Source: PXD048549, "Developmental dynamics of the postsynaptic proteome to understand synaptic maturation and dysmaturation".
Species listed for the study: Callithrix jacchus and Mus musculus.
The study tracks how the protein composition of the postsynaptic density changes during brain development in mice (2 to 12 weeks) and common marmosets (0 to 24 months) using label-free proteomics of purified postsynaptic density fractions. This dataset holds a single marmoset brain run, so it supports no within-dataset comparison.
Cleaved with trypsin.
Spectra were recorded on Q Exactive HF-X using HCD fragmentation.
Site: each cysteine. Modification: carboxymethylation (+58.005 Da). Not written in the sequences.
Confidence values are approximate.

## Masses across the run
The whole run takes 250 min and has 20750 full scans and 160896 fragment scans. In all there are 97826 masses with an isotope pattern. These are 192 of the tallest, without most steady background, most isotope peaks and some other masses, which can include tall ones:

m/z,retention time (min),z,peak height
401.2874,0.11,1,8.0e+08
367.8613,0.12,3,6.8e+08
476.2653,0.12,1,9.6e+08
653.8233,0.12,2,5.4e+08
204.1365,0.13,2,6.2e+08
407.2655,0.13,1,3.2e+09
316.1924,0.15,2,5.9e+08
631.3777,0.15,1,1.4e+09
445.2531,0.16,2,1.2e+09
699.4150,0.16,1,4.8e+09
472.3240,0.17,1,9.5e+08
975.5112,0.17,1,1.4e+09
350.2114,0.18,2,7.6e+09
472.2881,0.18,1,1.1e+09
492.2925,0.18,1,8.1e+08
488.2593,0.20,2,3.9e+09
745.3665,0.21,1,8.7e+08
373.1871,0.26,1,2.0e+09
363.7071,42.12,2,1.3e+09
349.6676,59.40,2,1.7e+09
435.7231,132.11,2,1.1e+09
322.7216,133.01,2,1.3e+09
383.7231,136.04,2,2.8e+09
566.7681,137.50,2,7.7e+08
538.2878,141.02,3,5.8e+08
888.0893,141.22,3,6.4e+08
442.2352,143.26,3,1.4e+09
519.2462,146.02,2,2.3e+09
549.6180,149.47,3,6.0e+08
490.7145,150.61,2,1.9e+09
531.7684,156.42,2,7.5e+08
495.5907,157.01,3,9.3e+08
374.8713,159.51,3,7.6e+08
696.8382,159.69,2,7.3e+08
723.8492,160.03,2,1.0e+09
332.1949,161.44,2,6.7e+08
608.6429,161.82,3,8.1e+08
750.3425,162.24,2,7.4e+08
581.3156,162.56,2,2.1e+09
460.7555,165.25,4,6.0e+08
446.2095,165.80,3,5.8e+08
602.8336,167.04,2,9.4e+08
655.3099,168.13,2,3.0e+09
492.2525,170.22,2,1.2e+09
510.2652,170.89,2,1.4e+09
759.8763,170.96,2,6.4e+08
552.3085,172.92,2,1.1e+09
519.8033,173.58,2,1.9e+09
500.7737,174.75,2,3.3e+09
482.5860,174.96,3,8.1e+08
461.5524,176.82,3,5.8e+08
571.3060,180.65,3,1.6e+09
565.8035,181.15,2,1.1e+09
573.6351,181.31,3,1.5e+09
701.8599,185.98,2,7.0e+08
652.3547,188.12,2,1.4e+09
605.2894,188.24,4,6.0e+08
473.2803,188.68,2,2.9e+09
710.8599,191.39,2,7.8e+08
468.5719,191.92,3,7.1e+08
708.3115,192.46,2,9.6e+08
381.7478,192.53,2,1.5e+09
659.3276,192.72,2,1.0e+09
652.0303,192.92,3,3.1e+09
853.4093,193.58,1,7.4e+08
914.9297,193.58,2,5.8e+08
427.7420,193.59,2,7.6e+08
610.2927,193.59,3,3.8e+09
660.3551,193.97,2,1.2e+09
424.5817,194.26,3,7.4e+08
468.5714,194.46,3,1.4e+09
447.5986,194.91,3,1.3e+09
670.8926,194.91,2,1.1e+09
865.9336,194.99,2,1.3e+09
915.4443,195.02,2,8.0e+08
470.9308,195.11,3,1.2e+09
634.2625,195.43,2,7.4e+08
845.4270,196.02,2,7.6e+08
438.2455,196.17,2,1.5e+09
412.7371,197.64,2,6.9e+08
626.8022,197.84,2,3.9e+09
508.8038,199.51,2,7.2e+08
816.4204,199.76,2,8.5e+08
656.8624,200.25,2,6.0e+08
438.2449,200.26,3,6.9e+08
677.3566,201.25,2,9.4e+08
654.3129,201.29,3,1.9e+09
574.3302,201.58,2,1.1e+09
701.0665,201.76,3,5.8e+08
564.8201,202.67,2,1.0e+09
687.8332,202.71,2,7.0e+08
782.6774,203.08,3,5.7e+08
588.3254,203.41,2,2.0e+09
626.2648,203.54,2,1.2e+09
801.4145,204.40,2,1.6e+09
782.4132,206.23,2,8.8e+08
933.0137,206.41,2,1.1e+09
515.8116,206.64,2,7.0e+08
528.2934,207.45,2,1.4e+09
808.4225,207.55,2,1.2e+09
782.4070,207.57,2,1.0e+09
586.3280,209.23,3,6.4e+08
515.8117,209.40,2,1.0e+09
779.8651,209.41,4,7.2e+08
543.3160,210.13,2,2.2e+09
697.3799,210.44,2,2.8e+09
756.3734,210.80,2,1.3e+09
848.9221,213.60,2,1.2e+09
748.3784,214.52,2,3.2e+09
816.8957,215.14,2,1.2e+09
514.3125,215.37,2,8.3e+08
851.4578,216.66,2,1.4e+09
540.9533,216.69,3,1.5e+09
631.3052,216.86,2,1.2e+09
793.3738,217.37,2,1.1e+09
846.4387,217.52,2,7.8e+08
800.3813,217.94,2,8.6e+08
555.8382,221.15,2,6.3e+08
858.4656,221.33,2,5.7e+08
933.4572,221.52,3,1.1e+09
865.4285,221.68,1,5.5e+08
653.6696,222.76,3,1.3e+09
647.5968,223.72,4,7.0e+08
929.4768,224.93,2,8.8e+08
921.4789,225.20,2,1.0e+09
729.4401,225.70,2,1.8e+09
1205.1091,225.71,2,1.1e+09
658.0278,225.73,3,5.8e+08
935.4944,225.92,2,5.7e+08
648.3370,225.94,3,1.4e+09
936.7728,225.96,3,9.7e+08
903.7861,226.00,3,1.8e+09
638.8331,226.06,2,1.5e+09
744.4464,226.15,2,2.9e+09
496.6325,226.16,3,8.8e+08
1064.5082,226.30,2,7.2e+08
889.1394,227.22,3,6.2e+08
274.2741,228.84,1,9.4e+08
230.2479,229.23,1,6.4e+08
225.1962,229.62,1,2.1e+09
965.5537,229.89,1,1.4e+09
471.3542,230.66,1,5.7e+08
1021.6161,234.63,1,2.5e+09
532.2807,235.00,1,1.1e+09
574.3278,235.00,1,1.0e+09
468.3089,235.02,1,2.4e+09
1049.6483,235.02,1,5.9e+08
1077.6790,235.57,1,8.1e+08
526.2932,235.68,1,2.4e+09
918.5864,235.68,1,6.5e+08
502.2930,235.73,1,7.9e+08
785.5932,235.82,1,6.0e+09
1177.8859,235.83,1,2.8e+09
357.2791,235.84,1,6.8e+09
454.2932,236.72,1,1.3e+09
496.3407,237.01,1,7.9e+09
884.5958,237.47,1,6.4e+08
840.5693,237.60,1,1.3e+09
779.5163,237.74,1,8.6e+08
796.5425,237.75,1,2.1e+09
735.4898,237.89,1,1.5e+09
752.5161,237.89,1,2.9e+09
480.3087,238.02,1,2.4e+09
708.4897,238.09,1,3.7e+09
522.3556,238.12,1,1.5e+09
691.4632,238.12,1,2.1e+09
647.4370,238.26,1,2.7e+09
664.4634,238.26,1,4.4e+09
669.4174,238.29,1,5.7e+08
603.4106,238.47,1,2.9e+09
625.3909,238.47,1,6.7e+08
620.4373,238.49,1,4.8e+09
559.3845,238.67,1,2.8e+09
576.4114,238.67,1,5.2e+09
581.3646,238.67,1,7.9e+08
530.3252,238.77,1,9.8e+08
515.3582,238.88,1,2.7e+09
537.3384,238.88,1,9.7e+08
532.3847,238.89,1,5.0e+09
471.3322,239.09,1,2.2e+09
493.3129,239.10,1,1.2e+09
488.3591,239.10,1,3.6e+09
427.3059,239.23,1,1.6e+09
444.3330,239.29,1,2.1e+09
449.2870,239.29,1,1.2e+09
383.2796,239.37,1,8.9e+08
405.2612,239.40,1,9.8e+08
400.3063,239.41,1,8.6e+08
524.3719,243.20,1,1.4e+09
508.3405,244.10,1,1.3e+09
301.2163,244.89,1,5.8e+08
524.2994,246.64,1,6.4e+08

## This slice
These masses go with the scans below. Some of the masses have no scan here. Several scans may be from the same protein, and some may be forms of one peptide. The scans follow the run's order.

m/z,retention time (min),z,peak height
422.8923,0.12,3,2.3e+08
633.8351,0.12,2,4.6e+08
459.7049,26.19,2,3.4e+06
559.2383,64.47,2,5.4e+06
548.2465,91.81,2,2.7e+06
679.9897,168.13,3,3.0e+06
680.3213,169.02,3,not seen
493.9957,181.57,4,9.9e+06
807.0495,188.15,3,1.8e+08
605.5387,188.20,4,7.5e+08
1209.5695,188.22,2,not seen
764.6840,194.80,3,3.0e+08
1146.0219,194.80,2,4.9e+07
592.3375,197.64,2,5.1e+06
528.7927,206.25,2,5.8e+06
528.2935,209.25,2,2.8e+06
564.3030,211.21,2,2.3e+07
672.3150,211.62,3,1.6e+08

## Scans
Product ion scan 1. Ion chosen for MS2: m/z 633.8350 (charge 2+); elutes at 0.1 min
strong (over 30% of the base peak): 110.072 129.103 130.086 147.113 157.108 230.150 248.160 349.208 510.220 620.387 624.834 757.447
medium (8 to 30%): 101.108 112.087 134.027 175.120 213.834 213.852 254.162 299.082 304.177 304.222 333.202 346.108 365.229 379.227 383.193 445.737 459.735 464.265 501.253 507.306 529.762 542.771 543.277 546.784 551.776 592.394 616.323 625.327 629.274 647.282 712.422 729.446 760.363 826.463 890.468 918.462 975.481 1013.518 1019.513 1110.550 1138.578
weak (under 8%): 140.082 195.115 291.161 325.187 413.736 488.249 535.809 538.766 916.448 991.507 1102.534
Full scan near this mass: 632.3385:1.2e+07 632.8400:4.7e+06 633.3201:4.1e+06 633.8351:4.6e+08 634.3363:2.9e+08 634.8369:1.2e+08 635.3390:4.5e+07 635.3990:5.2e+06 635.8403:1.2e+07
Proposed peptides:
1) RPPGVLHCTTK: confident, 99%
From: 2',3'-cyclic-nucleotide 3'-phosphodiesterase (CNP, A0A8I3X301)
Labelled peaks: 101.108: immonium K, 110.072: immonium H, 112.087: immonium R-NH3, 129.103: y1-H2O, 130.086: y1-NH3, 147.113: y1, 230.150: y2-H2O, 248.160: y2, 254.162: b2, 299.082: internal HC, 333.202: b3-H2O, 349.208: y3, 379.227: b7 2+, 459.735: b8 2+, 501.253: b9-H2O 2+, 507.306: b5, 510.220: y4, 546.784: y10-H2O 2+, 551.776: b10-H2O 2+, 592.394: a6, 620.387: b6, 624.834: precursor-H2O 2+, 625.327: precursor-NH3 2+, 629.274: y5-H2O, 647.282: y5, 757.447: b7, 760.363: y6, 890.468: a8, 916.448: y8, 918.462: b8, 1013.518: y9, 1019.513: b9, 1110.550: y10

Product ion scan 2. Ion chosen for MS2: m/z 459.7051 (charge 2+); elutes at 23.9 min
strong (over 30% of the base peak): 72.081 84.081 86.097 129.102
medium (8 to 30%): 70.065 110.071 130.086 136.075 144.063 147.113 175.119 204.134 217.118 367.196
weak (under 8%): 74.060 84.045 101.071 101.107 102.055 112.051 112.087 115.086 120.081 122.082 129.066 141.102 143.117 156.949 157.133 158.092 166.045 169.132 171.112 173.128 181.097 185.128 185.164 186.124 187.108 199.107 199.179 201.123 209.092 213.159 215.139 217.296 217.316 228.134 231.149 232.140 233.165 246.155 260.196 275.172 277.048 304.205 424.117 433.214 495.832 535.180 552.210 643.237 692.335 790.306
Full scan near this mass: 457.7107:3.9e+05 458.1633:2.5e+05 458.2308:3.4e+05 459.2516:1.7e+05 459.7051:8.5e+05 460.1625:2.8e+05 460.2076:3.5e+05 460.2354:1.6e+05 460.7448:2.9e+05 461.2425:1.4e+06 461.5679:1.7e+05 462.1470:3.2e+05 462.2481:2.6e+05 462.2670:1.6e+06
Proposed peptides:
1) KFCDYGK: leaning, 80%
2) something unlisted: doubtful, 20%
From: 2',3'-cyclic-nucleotide 3'-phosphodiesterase (CNP, A0A8I3X301), if the peptide is right
Labelled peaks: 84.081: immonium K-NH3, 101.107: a1, 120.081: immonium F, 129.102: y1-H2O, 130.086: y1-NH3, 136.075: immonium Y, 147.113: y1, 186.124: y2-H2O, 187.108: y2-NH3, 204.134: y2, 367.196: y3, 535.180: b4-NH3, 552.210: b4, 643.237: y5, 790.306: y6

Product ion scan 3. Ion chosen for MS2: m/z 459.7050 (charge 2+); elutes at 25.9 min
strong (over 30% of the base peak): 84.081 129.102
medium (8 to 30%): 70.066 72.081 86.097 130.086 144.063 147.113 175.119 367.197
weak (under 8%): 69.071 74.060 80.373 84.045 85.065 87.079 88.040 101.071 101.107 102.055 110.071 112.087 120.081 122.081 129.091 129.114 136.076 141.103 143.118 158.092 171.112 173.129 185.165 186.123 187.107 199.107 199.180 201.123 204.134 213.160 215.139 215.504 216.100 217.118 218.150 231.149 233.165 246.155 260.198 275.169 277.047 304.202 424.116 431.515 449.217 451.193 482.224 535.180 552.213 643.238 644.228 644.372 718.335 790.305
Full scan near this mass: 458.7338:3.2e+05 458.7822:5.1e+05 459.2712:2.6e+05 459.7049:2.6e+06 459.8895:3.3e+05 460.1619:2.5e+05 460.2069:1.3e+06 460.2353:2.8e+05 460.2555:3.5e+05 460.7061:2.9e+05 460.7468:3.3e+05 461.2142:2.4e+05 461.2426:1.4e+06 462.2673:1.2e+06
Proposed peptides:
1) KFCDYGK: confident, 99%
From: 2',3'-cyclic-nucleotide 3'-phosphodiesterase (CNP, A0A8I3X301)
Labelled peaks: 84.081: immonium K-NH3, 88.040: immonium D, 101.107: a1, 120.081: immonium F, 129.102: y1-H2O, 130.086: y1-NH3, 136.076: immonium Y, 147.113: y1, 186.123: y2-H2O, 187.107: y2-NH3, 204.134: y2, 367.197: y3, 451.193: precursor-NH3 2+, 482.224: y4, 535.180: b4-NH3, 552.213: b4, 643.238: y5, 790.305: y6

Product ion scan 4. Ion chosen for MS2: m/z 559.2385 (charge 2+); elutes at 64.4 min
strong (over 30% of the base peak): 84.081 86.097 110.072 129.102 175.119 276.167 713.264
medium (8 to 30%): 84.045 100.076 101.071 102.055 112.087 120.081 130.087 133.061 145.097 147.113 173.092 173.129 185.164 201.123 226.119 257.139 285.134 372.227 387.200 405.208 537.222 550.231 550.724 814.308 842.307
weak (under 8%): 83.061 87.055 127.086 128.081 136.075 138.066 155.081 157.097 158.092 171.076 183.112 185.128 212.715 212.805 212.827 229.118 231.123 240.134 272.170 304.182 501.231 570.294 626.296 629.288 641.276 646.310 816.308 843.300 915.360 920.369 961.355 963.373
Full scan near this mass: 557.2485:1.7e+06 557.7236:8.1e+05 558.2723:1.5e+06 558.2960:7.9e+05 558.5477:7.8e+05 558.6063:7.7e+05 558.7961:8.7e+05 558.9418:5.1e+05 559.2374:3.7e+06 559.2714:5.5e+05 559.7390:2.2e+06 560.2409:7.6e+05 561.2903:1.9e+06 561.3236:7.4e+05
Proposed peptides:
1) HFFSGDETR plus a sodium ion in place of a proton (+21.982 Da), site not determined: fairly confident, 90%
From: 2',3'-cyclic-nucleotide 3'-phosphodiesterase (CNP, A0A8I3X301)
Labelled peaks: 84.045: immonium E-H2O, 102.055: immonium E, 110.072: immonium H, 112.087: immonium R-NH3, 120.081: immonium F, 158.092: y1-NH3, 175.119: y1, 257.139: a2, 276.167: y2, 285.134: b2, 387.200: y3-H2O, 405.208: y3, 550.231: precursor-H2O 2+, 550.724: precursor-NH3 2+, 713.264: b6, 814.308: a7, 816.308: y7-NH3, 842.307: b7, 963.373: y8-NH3

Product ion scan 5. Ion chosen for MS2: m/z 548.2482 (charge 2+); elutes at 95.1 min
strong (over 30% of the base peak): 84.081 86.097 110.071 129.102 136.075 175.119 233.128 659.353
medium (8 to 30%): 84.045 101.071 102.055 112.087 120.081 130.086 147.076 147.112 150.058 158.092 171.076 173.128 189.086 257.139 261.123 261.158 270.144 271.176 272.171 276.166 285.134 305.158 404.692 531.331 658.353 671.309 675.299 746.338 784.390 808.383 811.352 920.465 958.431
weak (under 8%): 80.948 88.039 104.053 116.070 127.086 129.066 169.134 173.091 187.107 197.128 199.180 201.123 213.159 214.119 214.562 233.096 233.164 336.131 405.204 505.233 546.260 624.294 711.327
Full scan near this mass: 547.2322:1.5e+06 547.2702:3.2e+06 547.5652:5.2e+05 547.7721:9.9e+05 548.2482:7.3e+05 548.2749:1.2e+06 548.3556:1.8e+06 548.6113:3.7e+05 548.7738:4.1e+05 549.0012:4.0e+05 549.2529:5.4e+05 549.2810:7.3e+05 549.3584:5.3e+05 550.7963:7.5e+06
Compared with scan 4, the neutral mass is about 21.98 Da lighter. The peaks in common include that scan's b2, y1, y2 and y3.
Proposed peptides:
1) HFFSGDETR: confident, 99%
From: 2',3'-cyclic-nucleotide 3'-phosphodiesterase (CNP, A0A8I3X301)
Labelled peaks: 84.045: immonium E-H2O, 88.039: immonium D, 102.055: immonium E, 110.071: immonium H, 112.087: immonium R-NH3, 120.081: immonium F, 158.092: y1-NH3, 175.119: y1, 257.139: a2, 276.166: y2, 285.134: b2, 405.204: y3, 811.352: y7, 958.431: y8

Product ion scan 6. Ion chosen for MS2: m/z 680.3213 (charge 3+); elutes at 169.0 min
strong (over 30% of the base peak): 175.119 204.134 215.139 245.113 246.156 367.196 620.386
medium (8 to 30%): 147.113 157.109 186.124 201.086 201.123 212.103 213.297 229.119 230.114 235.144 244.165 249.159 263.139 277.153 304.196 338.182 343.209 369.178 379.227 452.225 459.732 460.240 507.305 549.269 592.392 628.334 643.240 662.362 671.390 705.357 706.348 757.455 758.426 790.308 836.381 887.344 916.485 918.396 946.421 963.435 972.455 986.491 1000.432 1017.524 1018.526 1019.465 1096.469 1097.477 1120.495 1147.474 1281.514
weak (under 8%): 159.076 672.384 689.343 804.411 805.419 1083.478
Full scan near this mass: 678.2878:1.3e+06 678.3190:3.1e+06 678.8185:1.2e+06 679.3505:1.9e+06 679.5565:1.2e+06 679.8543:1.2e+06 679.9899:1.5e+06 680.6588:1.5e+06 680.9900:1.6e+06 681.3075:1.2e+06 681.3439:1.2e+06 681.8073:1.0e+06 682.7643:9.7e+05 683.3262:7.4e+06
Proposed peptides:
1) RPPGVLHCTTKFCDYGK selected as M+1: confident, 99%
From: 2',3'-cyclic-nucleotide 3'-phosphodiesterase (CNP, A0A8I3X301)
Labelled peaks: 147.113: y1, 186.124: y2-H2O, 204.134: y2, 367.196: y3, 379.227: b7 2+, 459.732: b8 2+, 507.305: b5, 592.392: a6, 620.386: b6, 643.240: y5, 757.455: b7, 790.308: y6, 836.381: b14 2+, 918.396: y7, 946.421: b16 2+, 1019.465: y8, 1120.495: y9, 1281.514: y10

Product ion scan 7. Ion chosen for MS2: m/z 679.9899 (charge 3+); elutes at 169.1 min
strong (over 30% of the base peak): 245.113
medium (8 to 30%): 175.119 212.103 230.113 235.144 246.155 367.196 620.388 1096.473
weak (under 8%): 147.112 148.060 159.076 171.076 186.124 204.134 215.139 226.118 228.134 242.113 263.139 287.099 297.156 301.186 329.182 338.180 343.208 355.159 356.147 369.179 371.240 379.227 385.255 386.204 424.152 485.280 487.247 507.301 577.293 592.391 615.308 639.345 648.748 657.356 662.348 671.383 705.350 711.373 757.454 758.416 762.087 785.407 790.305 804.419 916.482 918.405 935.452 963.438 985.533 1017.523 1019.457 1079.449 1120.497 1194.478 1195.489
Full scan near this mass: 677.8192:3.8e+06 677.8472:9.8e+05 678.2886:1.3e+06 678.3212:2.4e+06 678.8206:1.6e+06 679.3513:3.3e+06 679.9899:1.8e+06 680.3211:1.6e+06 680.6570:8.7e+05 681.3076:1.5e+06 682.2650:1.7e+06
Against scan 1, this peptide measures about 771.29 Da heavier. The peaks in common include that scan's b5, b6, b7, b7 2+ and y1. Shifted by that mass: scan 1's y2 to 1019.457 (y8 here), y3 to 1120.497 (y9 here).
Proposed peptides:
1) RPPGVLHCTTKFCDYGK: confident, 99%
From: 2',3'-cyclic-nucleotide 3'-phosphodiesterase (CNP, A0A8I3X301)
Labelled peaks: 147.112: y1, 186.124: y2-H2O, 204.134: y2, 367.196: y3, 379.227: b7 2+, 507.301: b5, 592.391: a6, 620.388: b6, 757.454: b7, 790.305: y6, 918.405: y7, 1019.457: y8, 1120.497: y9

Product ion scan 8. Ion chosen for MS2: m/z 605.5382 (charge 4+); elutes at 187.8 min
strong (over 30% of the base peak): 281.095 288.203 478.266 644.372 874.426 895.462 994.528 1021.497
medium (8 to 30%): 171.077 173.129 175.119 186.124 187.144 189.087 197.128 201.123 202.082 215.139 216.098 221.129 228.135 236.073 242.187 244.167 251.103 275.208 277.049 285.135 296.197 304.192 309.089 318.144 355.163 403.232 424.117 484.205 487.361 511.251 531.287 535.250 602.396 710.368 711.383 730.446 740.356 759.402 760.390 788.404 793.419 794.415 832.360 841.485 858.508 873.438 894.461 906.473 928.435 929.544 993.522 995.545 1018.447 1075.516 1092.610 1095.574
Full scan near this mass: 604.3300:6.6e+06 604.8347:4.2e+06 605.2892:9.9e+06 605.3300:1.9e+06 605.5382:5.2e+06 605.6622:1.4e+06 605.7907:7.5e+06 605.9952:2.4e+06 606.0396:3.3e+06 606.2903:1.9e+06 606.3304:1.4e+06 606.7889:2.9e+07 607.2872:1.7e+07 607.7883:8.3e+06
Proposed peptides:
1) FCDYGKAPGAEEYAQQDVLKK selected as M+1: confident, 99%
From: 2',3'-cyclic-nucleotide 3'-phosphodiesterase (CNP, A0A8I3X301)
Labelled peaks: 275.208: y2, 281.095: a2, 309.089: b2, 355.163: internal PGAE, 424.117: b3, 484.205: internal PGAEE, 487.361: y4, 602.396: y5, 730.446: y6, 788.404: y14 2+, 841.485: y7-NH3, 858.508: y7, 929.544: y8, 1092.610: y9

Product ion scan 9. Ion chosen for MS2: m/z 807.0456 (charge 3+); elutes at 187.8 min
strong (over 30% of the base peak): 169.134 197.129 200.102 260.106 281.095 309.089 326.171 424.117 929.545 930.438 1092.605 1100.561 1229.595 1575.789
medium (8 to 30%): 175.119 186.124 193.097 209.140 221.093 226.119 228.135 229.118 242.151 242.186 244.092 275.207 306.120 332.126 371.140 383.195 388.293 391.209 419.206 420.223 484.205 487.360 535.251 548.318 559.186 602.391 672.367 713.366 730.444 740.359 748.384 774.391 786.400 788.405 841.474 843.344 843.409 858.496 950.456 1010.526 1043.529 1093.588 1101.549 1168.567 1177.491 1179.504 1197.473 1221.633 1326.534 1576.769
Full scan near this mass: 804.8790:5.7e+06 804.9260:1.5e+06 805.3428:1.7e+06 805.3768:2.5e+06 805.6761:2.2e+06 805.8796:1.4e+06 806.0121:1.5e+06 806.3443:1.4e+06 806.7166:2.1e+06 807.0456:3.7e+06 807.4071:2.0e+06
Proposed peptides:
1) FCDYGKAPGAEEYAQQDVLKK selected as M+1: confident, 99%
From: 2',3'-cyclic-nucleotide 3'-phosphodiesterase (CNP, A0A8I3X301)
Labelled peaks: 226.119: internal APG, 275.207: y2, 281.095: a2, 309.089: b2, 388.293: y3, 420.223: internal YGKA, 424.117: b3, 484.205: internal PGAEE, 487.360: y4, 602.391: y5, 730.444: y6, 788.405: y14 2+, 841.474: y7-NH3, 843.344: b7, 858.496: y7, 929.545: y8, 1092.605: y9, 1197.473: b11, 1221.633: y10, 1326.534: b12, 1575.789: y14

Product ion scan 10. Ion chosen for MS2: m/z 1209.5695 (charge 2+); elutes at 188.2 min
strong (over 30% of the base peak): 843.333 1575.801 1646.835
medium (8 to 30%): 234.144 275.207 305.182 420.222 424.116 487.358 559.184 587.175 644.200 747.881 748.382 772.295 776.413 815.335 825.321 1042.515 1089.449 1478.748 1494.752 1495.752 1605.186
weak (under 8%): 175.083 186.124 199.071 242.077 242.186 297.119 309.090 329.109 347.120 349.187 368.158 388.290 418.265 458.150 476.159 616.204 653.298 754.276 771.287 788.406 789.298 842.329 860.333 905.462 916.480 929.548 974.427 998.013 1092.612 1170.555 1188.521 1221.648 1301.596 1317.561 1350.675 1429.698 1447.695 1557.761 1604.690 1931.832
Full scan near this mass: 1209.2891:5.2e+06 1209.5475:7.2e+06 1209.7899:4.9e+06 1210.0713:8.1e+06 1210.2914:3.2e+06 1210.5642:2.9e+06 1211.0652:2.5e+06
Proposed peptides:
1) FCDYGKAPGAEEYAQQDVLKK: confident, 99%
From: 2',3'-cyclic-nucleotide 3'-phosphodiesterase (CNP, A0A8I3X301)
Labelled peaks: 186.124: internal GK, 242.186: internal LK, 275.207: y2, 309.090: b2, 349.187: internal YGK, 388.290: y3, 420.222: internal YGKA, 424.116: b3, 487.358: y4, 559.184: a4, 587.175: b4, 616.204: a5, 644.200: b5, 754.276: b6-H2O, 772.295: b6, 788.406: y14 2+, 815.335: a7, 825.321: b7-H2O, 843.333: b7, 916.480: y17 2+, 929.548: y8, 998.013: y18 2+, 1092.612: y9, 1221.648: y10, 1350.675: y11, 1478.748: y13, 1575.801: y14, 1646.835: y15

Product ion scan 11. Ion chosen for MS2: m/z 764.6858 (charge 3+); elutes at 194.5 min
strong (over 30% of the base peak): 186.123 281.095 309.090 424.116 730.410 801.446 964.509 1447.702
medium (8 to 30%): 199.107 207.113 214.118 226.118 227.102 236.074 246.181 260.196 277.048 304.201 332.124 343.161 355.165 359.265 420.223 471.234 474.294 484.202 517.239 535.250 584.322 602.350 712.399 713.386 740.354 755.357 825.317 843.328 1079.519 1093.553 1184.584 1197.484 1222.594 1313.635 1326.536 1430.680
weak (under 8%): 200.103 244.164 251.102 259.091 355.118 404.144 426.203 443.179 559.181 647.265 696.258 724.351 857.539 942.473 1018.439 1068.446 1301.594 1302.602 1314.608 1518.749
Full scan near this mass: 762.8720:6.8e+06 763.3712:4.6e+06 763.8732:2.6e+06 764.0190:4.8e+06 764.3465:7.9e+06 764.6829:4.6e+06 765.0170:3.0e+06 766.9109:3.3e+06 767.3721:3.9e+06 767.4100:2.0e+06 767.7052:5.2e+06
Proposed peptides:
1) FCDYGKAPGAEEYAQQDVLK selected as M+2: confident, 99%
From: 2',3'-cyclic-nucleotide 3'-phosphodiesterase (CNP, A0A8I3X301)
Labelled peaks: 186.123: internal GK, 200.103: internal AQ, 226.118: internal APG, 259.091: internal EE, 260.196: y2, 277.048: internal CD, 281.095: a2, 309.090: b2, 343.161: internal QDV, 359.265: y3, 420.223: internal YGKA, 424.116: b3, 474.294: y4, 484.202: internal PGAEE, 602.350: y5, 647.265: internal PGAEEY, 712.399: y6-H2O, 713.386: y6-NH3, 724.351: y13 2+, 730.410: y6, 801.446: y7, 825.317: b7-H2O, 843.328: b7, 964.509: y8, 1068.446: b10, 1093.553: y9, 1197.484: b11, 1222.594: y10, 1326.536: b12, 1430.680: y13-NH3, 1447.702: y13, 1518.749: y14

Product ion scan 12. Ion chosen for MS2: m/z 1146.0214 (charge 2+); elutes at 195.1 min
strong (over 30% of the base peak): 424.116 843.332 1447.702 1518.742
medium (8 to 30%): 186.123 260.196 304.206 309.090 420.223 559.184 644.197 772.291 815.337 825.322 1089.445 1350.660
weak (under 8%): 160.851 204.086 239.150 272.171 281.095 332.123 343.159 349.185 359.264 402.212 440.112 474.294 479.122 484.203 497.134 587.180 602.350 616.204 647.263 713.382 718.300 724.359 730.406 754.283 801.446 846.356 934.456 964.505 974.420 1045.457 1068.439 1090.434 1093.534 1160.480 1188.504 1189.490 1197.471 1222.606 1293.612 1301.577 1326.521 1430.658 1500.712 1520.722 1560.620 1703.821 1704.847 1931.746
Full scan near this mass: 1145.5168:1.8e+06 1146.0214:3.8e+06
Proposed peptides:
1) FCDYGKAPGAEEYAQQDVLK selected as M+1: confident, 99%
From: 2',3'-cyclic-nucleotide 3'-phosphodiesterase (CNP, A0A8I3X301)
Labelled peaks: 186.123: internal GK, 260.196: y2, 281.095: a2, 309.090: b2, 343.159: internal QDV, 349.185: internal YGK, 359.264: y3, 420.223: internal YGKA, 424.116: b3, 440.112: internal CDY, 474.294: y4, 484.203: internal PGAEE, 497.134: internal CDYG, 559.184: a4, 587.180: b4, 602.350: y5, 616.204: a5, 644.197: b5, 647.263: internal PGAEEY, 713.382: y6-NH3, 724.359: y13 2+, 730.406: y6, 754.283: b6-H2O, 772.291: b6, 801.446: y7, 815.337: a7, 825.322: b7-H2O, 843.332: b7, 964.505: y8, 1068.439: b10, 1093.534: y9, 1197.471: b11, 1222.606: y10, 1293.612: y11, 1326.521: b12, 1350.660: y12, 1430.658: y13-NH3, 1447.702: y13, 1500.712: y14-H2O, 1518.742: y14, 1560.620: b14, 1931.746: b17

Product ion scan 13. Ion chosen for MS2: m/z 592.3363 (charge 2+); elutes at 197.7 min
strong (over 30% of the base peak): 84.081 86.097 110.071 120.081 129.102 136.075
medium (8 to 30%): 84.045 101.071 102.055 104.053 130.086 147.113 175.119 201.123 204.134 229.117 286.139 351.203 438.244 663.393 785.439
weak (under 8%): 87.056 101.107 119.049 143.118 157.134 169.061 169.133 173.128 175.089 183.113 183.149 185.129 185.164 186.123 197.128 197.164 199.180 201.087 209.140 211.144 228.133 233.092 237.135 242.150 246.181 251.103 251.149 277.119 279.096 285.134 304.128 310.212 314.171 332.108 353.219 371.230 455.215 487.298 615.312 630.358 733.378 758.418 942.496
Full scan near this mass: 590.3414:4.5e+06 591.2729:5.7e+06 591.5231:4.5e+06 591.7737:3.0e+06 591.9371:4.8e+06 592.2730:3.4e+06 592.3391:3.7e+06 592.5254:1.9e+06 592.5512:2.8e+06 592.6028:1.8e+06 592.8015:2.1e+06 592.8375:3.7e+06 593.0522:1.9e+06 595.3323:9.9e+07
Proposed peptides:
1) KIDLVTYFGK: leaning, 65%
2) something unlisted: doubtful, 35%
From: 2',3'-cyclic-nucleotide 3'-phosphodiesterase (CNP, A0A8I3X301), if the peptide is right
Labelled peaks: 84.081: immonium K-NH3, 86.097: immonium L/I, 101.107: a1, 120.081: immonium F, 129.102: y1-H2O, 130.086: y1-NH3, 136.075: immonium Y, 147.113: y1, 186.123: y2-H2O, 204.134: y2, 351.203: y3, 615.312: y5, 942.496: y8

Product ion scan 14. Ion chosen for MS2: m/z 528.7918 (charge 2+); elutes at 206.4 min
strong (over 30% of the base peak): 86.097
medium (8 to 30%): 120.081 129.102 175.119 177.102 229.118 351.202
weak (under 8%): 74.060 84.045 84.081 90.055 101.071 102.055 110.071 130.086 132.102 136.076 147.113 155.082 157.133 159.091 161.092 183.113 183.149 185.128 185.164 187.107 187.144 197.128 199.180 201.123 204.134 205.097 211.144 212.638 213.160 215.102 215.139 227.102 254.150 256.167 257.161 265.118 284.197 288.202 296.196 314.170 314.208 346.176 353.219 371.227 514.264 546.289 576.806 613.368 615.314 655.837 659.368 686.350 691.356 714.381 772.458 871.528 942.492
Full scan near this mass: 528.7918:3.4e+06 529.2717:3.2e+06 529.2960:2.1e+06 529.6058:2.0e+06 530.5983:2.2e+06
Proposed peptides:
1) IDLVTYFGK selected as M+1: confident, 99%
From: 2',3'-cyclic-nucleotide 3'-phosphodiesterase (CNP, A0A8I3X301)
Labelled peaks: 74.060: immonium T, 84.081: immonium K-NH3, 86.097: immonium L/I, 120.081: immonium F, 129.102: y1-H2O, 130.086: y1-NH3, 136.076: immonium Y, 147.113: y1, 177.102: internal FG-CO, 185.164: internal LV-CO, 187.107: y2-NH3, 201.123: a2, 204.134: y2, 205.097: internal FG, 213.160: internal LV, 229.118: b2, 265.118: internal TY, 314.208: a3, 351.202: y3, 514.264: y4, 615.314: y5, 714.381: y6, 942.492: y8

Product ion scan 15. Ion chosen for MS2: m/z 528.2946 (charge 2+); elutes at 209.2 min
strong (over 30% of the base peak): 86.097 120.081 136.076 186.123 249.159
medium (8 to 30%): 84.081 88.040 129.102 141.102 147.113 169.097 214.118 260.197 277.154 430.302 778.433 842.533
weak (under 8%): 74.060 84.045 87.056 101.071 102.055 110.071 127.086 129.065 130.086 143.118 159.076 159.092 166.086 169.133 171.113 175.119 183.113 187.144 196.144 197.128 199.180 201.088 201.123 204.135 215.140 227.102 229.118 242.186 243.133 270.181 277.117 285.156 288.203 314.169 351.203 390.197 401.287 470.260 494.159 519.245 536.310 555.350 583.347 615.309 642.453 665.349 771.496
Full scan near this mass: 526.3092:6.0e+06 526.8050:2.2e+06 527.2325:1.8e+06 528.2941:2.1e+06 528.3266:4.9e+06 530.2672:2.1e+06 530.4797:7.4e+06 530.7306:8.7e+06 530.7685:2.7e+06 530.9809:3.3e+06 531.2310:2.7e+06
Proposed peptides:
1) YLIEFELK selected as M+1: leaning, 75%
2) IDLVTYFGK: doubtful, 15%
The fragments do not clearly separate these candidates.
Labelled peaks under the best match: 84.045: immonium E-H2O, 84.081: immonium K-NH3, 86.097: immonium L/I, 102.055: immonium E, 120.081: immonium F, 129.102: y1-H2O, 130.086: y1-NH3, 136.076: immonium Y, 147.113: y1, 215.140: internal IE-CO, 242.186: y2-H2O, 243.133: internal IE, 249.159: a2, 260.197: y2, 277.117: internal EF, 277.154: b2, 519.245: internal IEFE, 536.310: y4, 665.349: y5, 778.433: y6
Probably mixed in: NVAELVGILK (2+), giving 214.118: b2, 285.156: b3, 430.302: y4, 642.453: y6, 771.496: y7, 842.533: y8

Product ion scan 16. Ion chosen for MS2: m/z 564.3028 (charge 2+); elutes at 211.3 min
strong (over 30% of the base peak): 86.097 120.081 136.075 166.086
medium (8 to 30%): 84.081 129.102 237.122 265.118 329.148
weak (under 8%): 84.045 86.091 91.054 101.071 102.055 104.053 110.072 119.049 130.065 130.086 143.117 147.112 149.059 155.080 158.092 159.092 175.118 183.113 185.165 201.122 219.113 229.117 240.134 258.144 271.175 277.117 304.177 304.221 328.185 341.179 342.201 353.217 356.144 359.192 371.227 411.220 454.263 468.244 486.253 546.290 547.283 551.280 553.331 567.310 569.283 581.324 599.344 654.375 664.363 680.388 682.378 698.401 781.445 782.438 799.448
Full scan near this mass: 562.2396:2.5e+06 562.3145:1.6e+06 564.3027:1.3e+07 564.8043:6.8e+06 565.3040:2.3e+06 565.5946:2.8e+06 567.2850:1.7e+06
Proposed peptides:
1) EKIDLVTYF: confident, 99%
From: 2',3'-cyclic-nucleotide 3'-phosphodiesterase (CNP, A0A8I3X301)
Labelled peaks: 84.045: immonium E-H2O, 84.081: immonium K-NH3, 86.097: immonium L/I, 102.055: a1, 120.081: immonium F, 136.075: immonium Y, 166.086: y1, 183.113: internal VT-H2O, 201.122: internal VT, 229.117: internal ID, 237.122: internal TY-CO, 240.134: b2-H2O, 258.144: b2, 265.118: internal TY, 328.185: internal DLV, 329.148: y2, 342.201: internal IDL, 353.217: b3-H2O, 371.227: b3, 468.244: b4-H2O, 486.253: b4, 581.324: b5-H2O, 599.344: b5, 680.388: b6-H2O, 698.401: b6, 781.445: b7-H2O, 799.448: b7

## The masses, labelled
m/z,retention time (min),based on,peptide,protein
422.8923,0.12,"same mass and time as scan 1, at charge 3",RPPGVLHCTTK,CNP
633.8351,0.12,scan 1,RPPGVLHCTTK,CNP
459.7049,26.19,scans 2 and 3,KFCDYGK,CNP
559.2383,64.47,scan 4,HFFSGDETR with a sodium ion in place of a proton (+21.982 Da); the site is not settled,CNP
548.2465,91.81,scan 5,HFFSGDETR,CNP
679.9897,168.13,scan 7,RPPGVLHCTTKFCDYGK,CNP
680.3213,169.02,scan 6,RPPGVLHCTTKFCDYGK selected as M+1,CNP
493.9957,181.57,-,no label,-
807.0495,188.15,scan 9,FCDYGKAPGAEEYAQQDVLKK selected as M+1,CNP
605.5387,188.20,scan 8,FCDYGKAPGAEEYAQQDVLKK selected as M+1,CNP
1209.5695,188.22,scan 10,FCDYGKAPGAEEYAQQDVLKK,CNP
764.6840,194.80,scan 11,FCDYGKAPGAEEYAQQDVLK selected as M+2,CNP
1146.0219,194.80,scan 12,FCDYGKAPGAEEYAQQDVLK selected as M+1,CNP
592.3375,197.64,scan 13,KIDLVTYFGK (uncertain),"CNP, if the peptide is right"
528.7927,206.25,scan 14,IDLVTYFGK selected as M+1,CNP
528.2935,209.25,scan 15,YLIEFELK selected as M+1 (uncertain),-
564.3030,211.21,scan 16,EKIDLVTYF,CNP
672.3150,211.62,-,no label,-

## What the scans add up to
- Scans 1, 3, 4, 5, 6, 7, 8, 9, 10, 11, 12, 14 and 16: 8 peptides of 2',3'-cyclic-nucleotide 3'-phosphodiesterase (CNP, A0A8I3X301). These scans cover residues 307-358 of its 503 residues. Scans 2 and 13 may belong here too.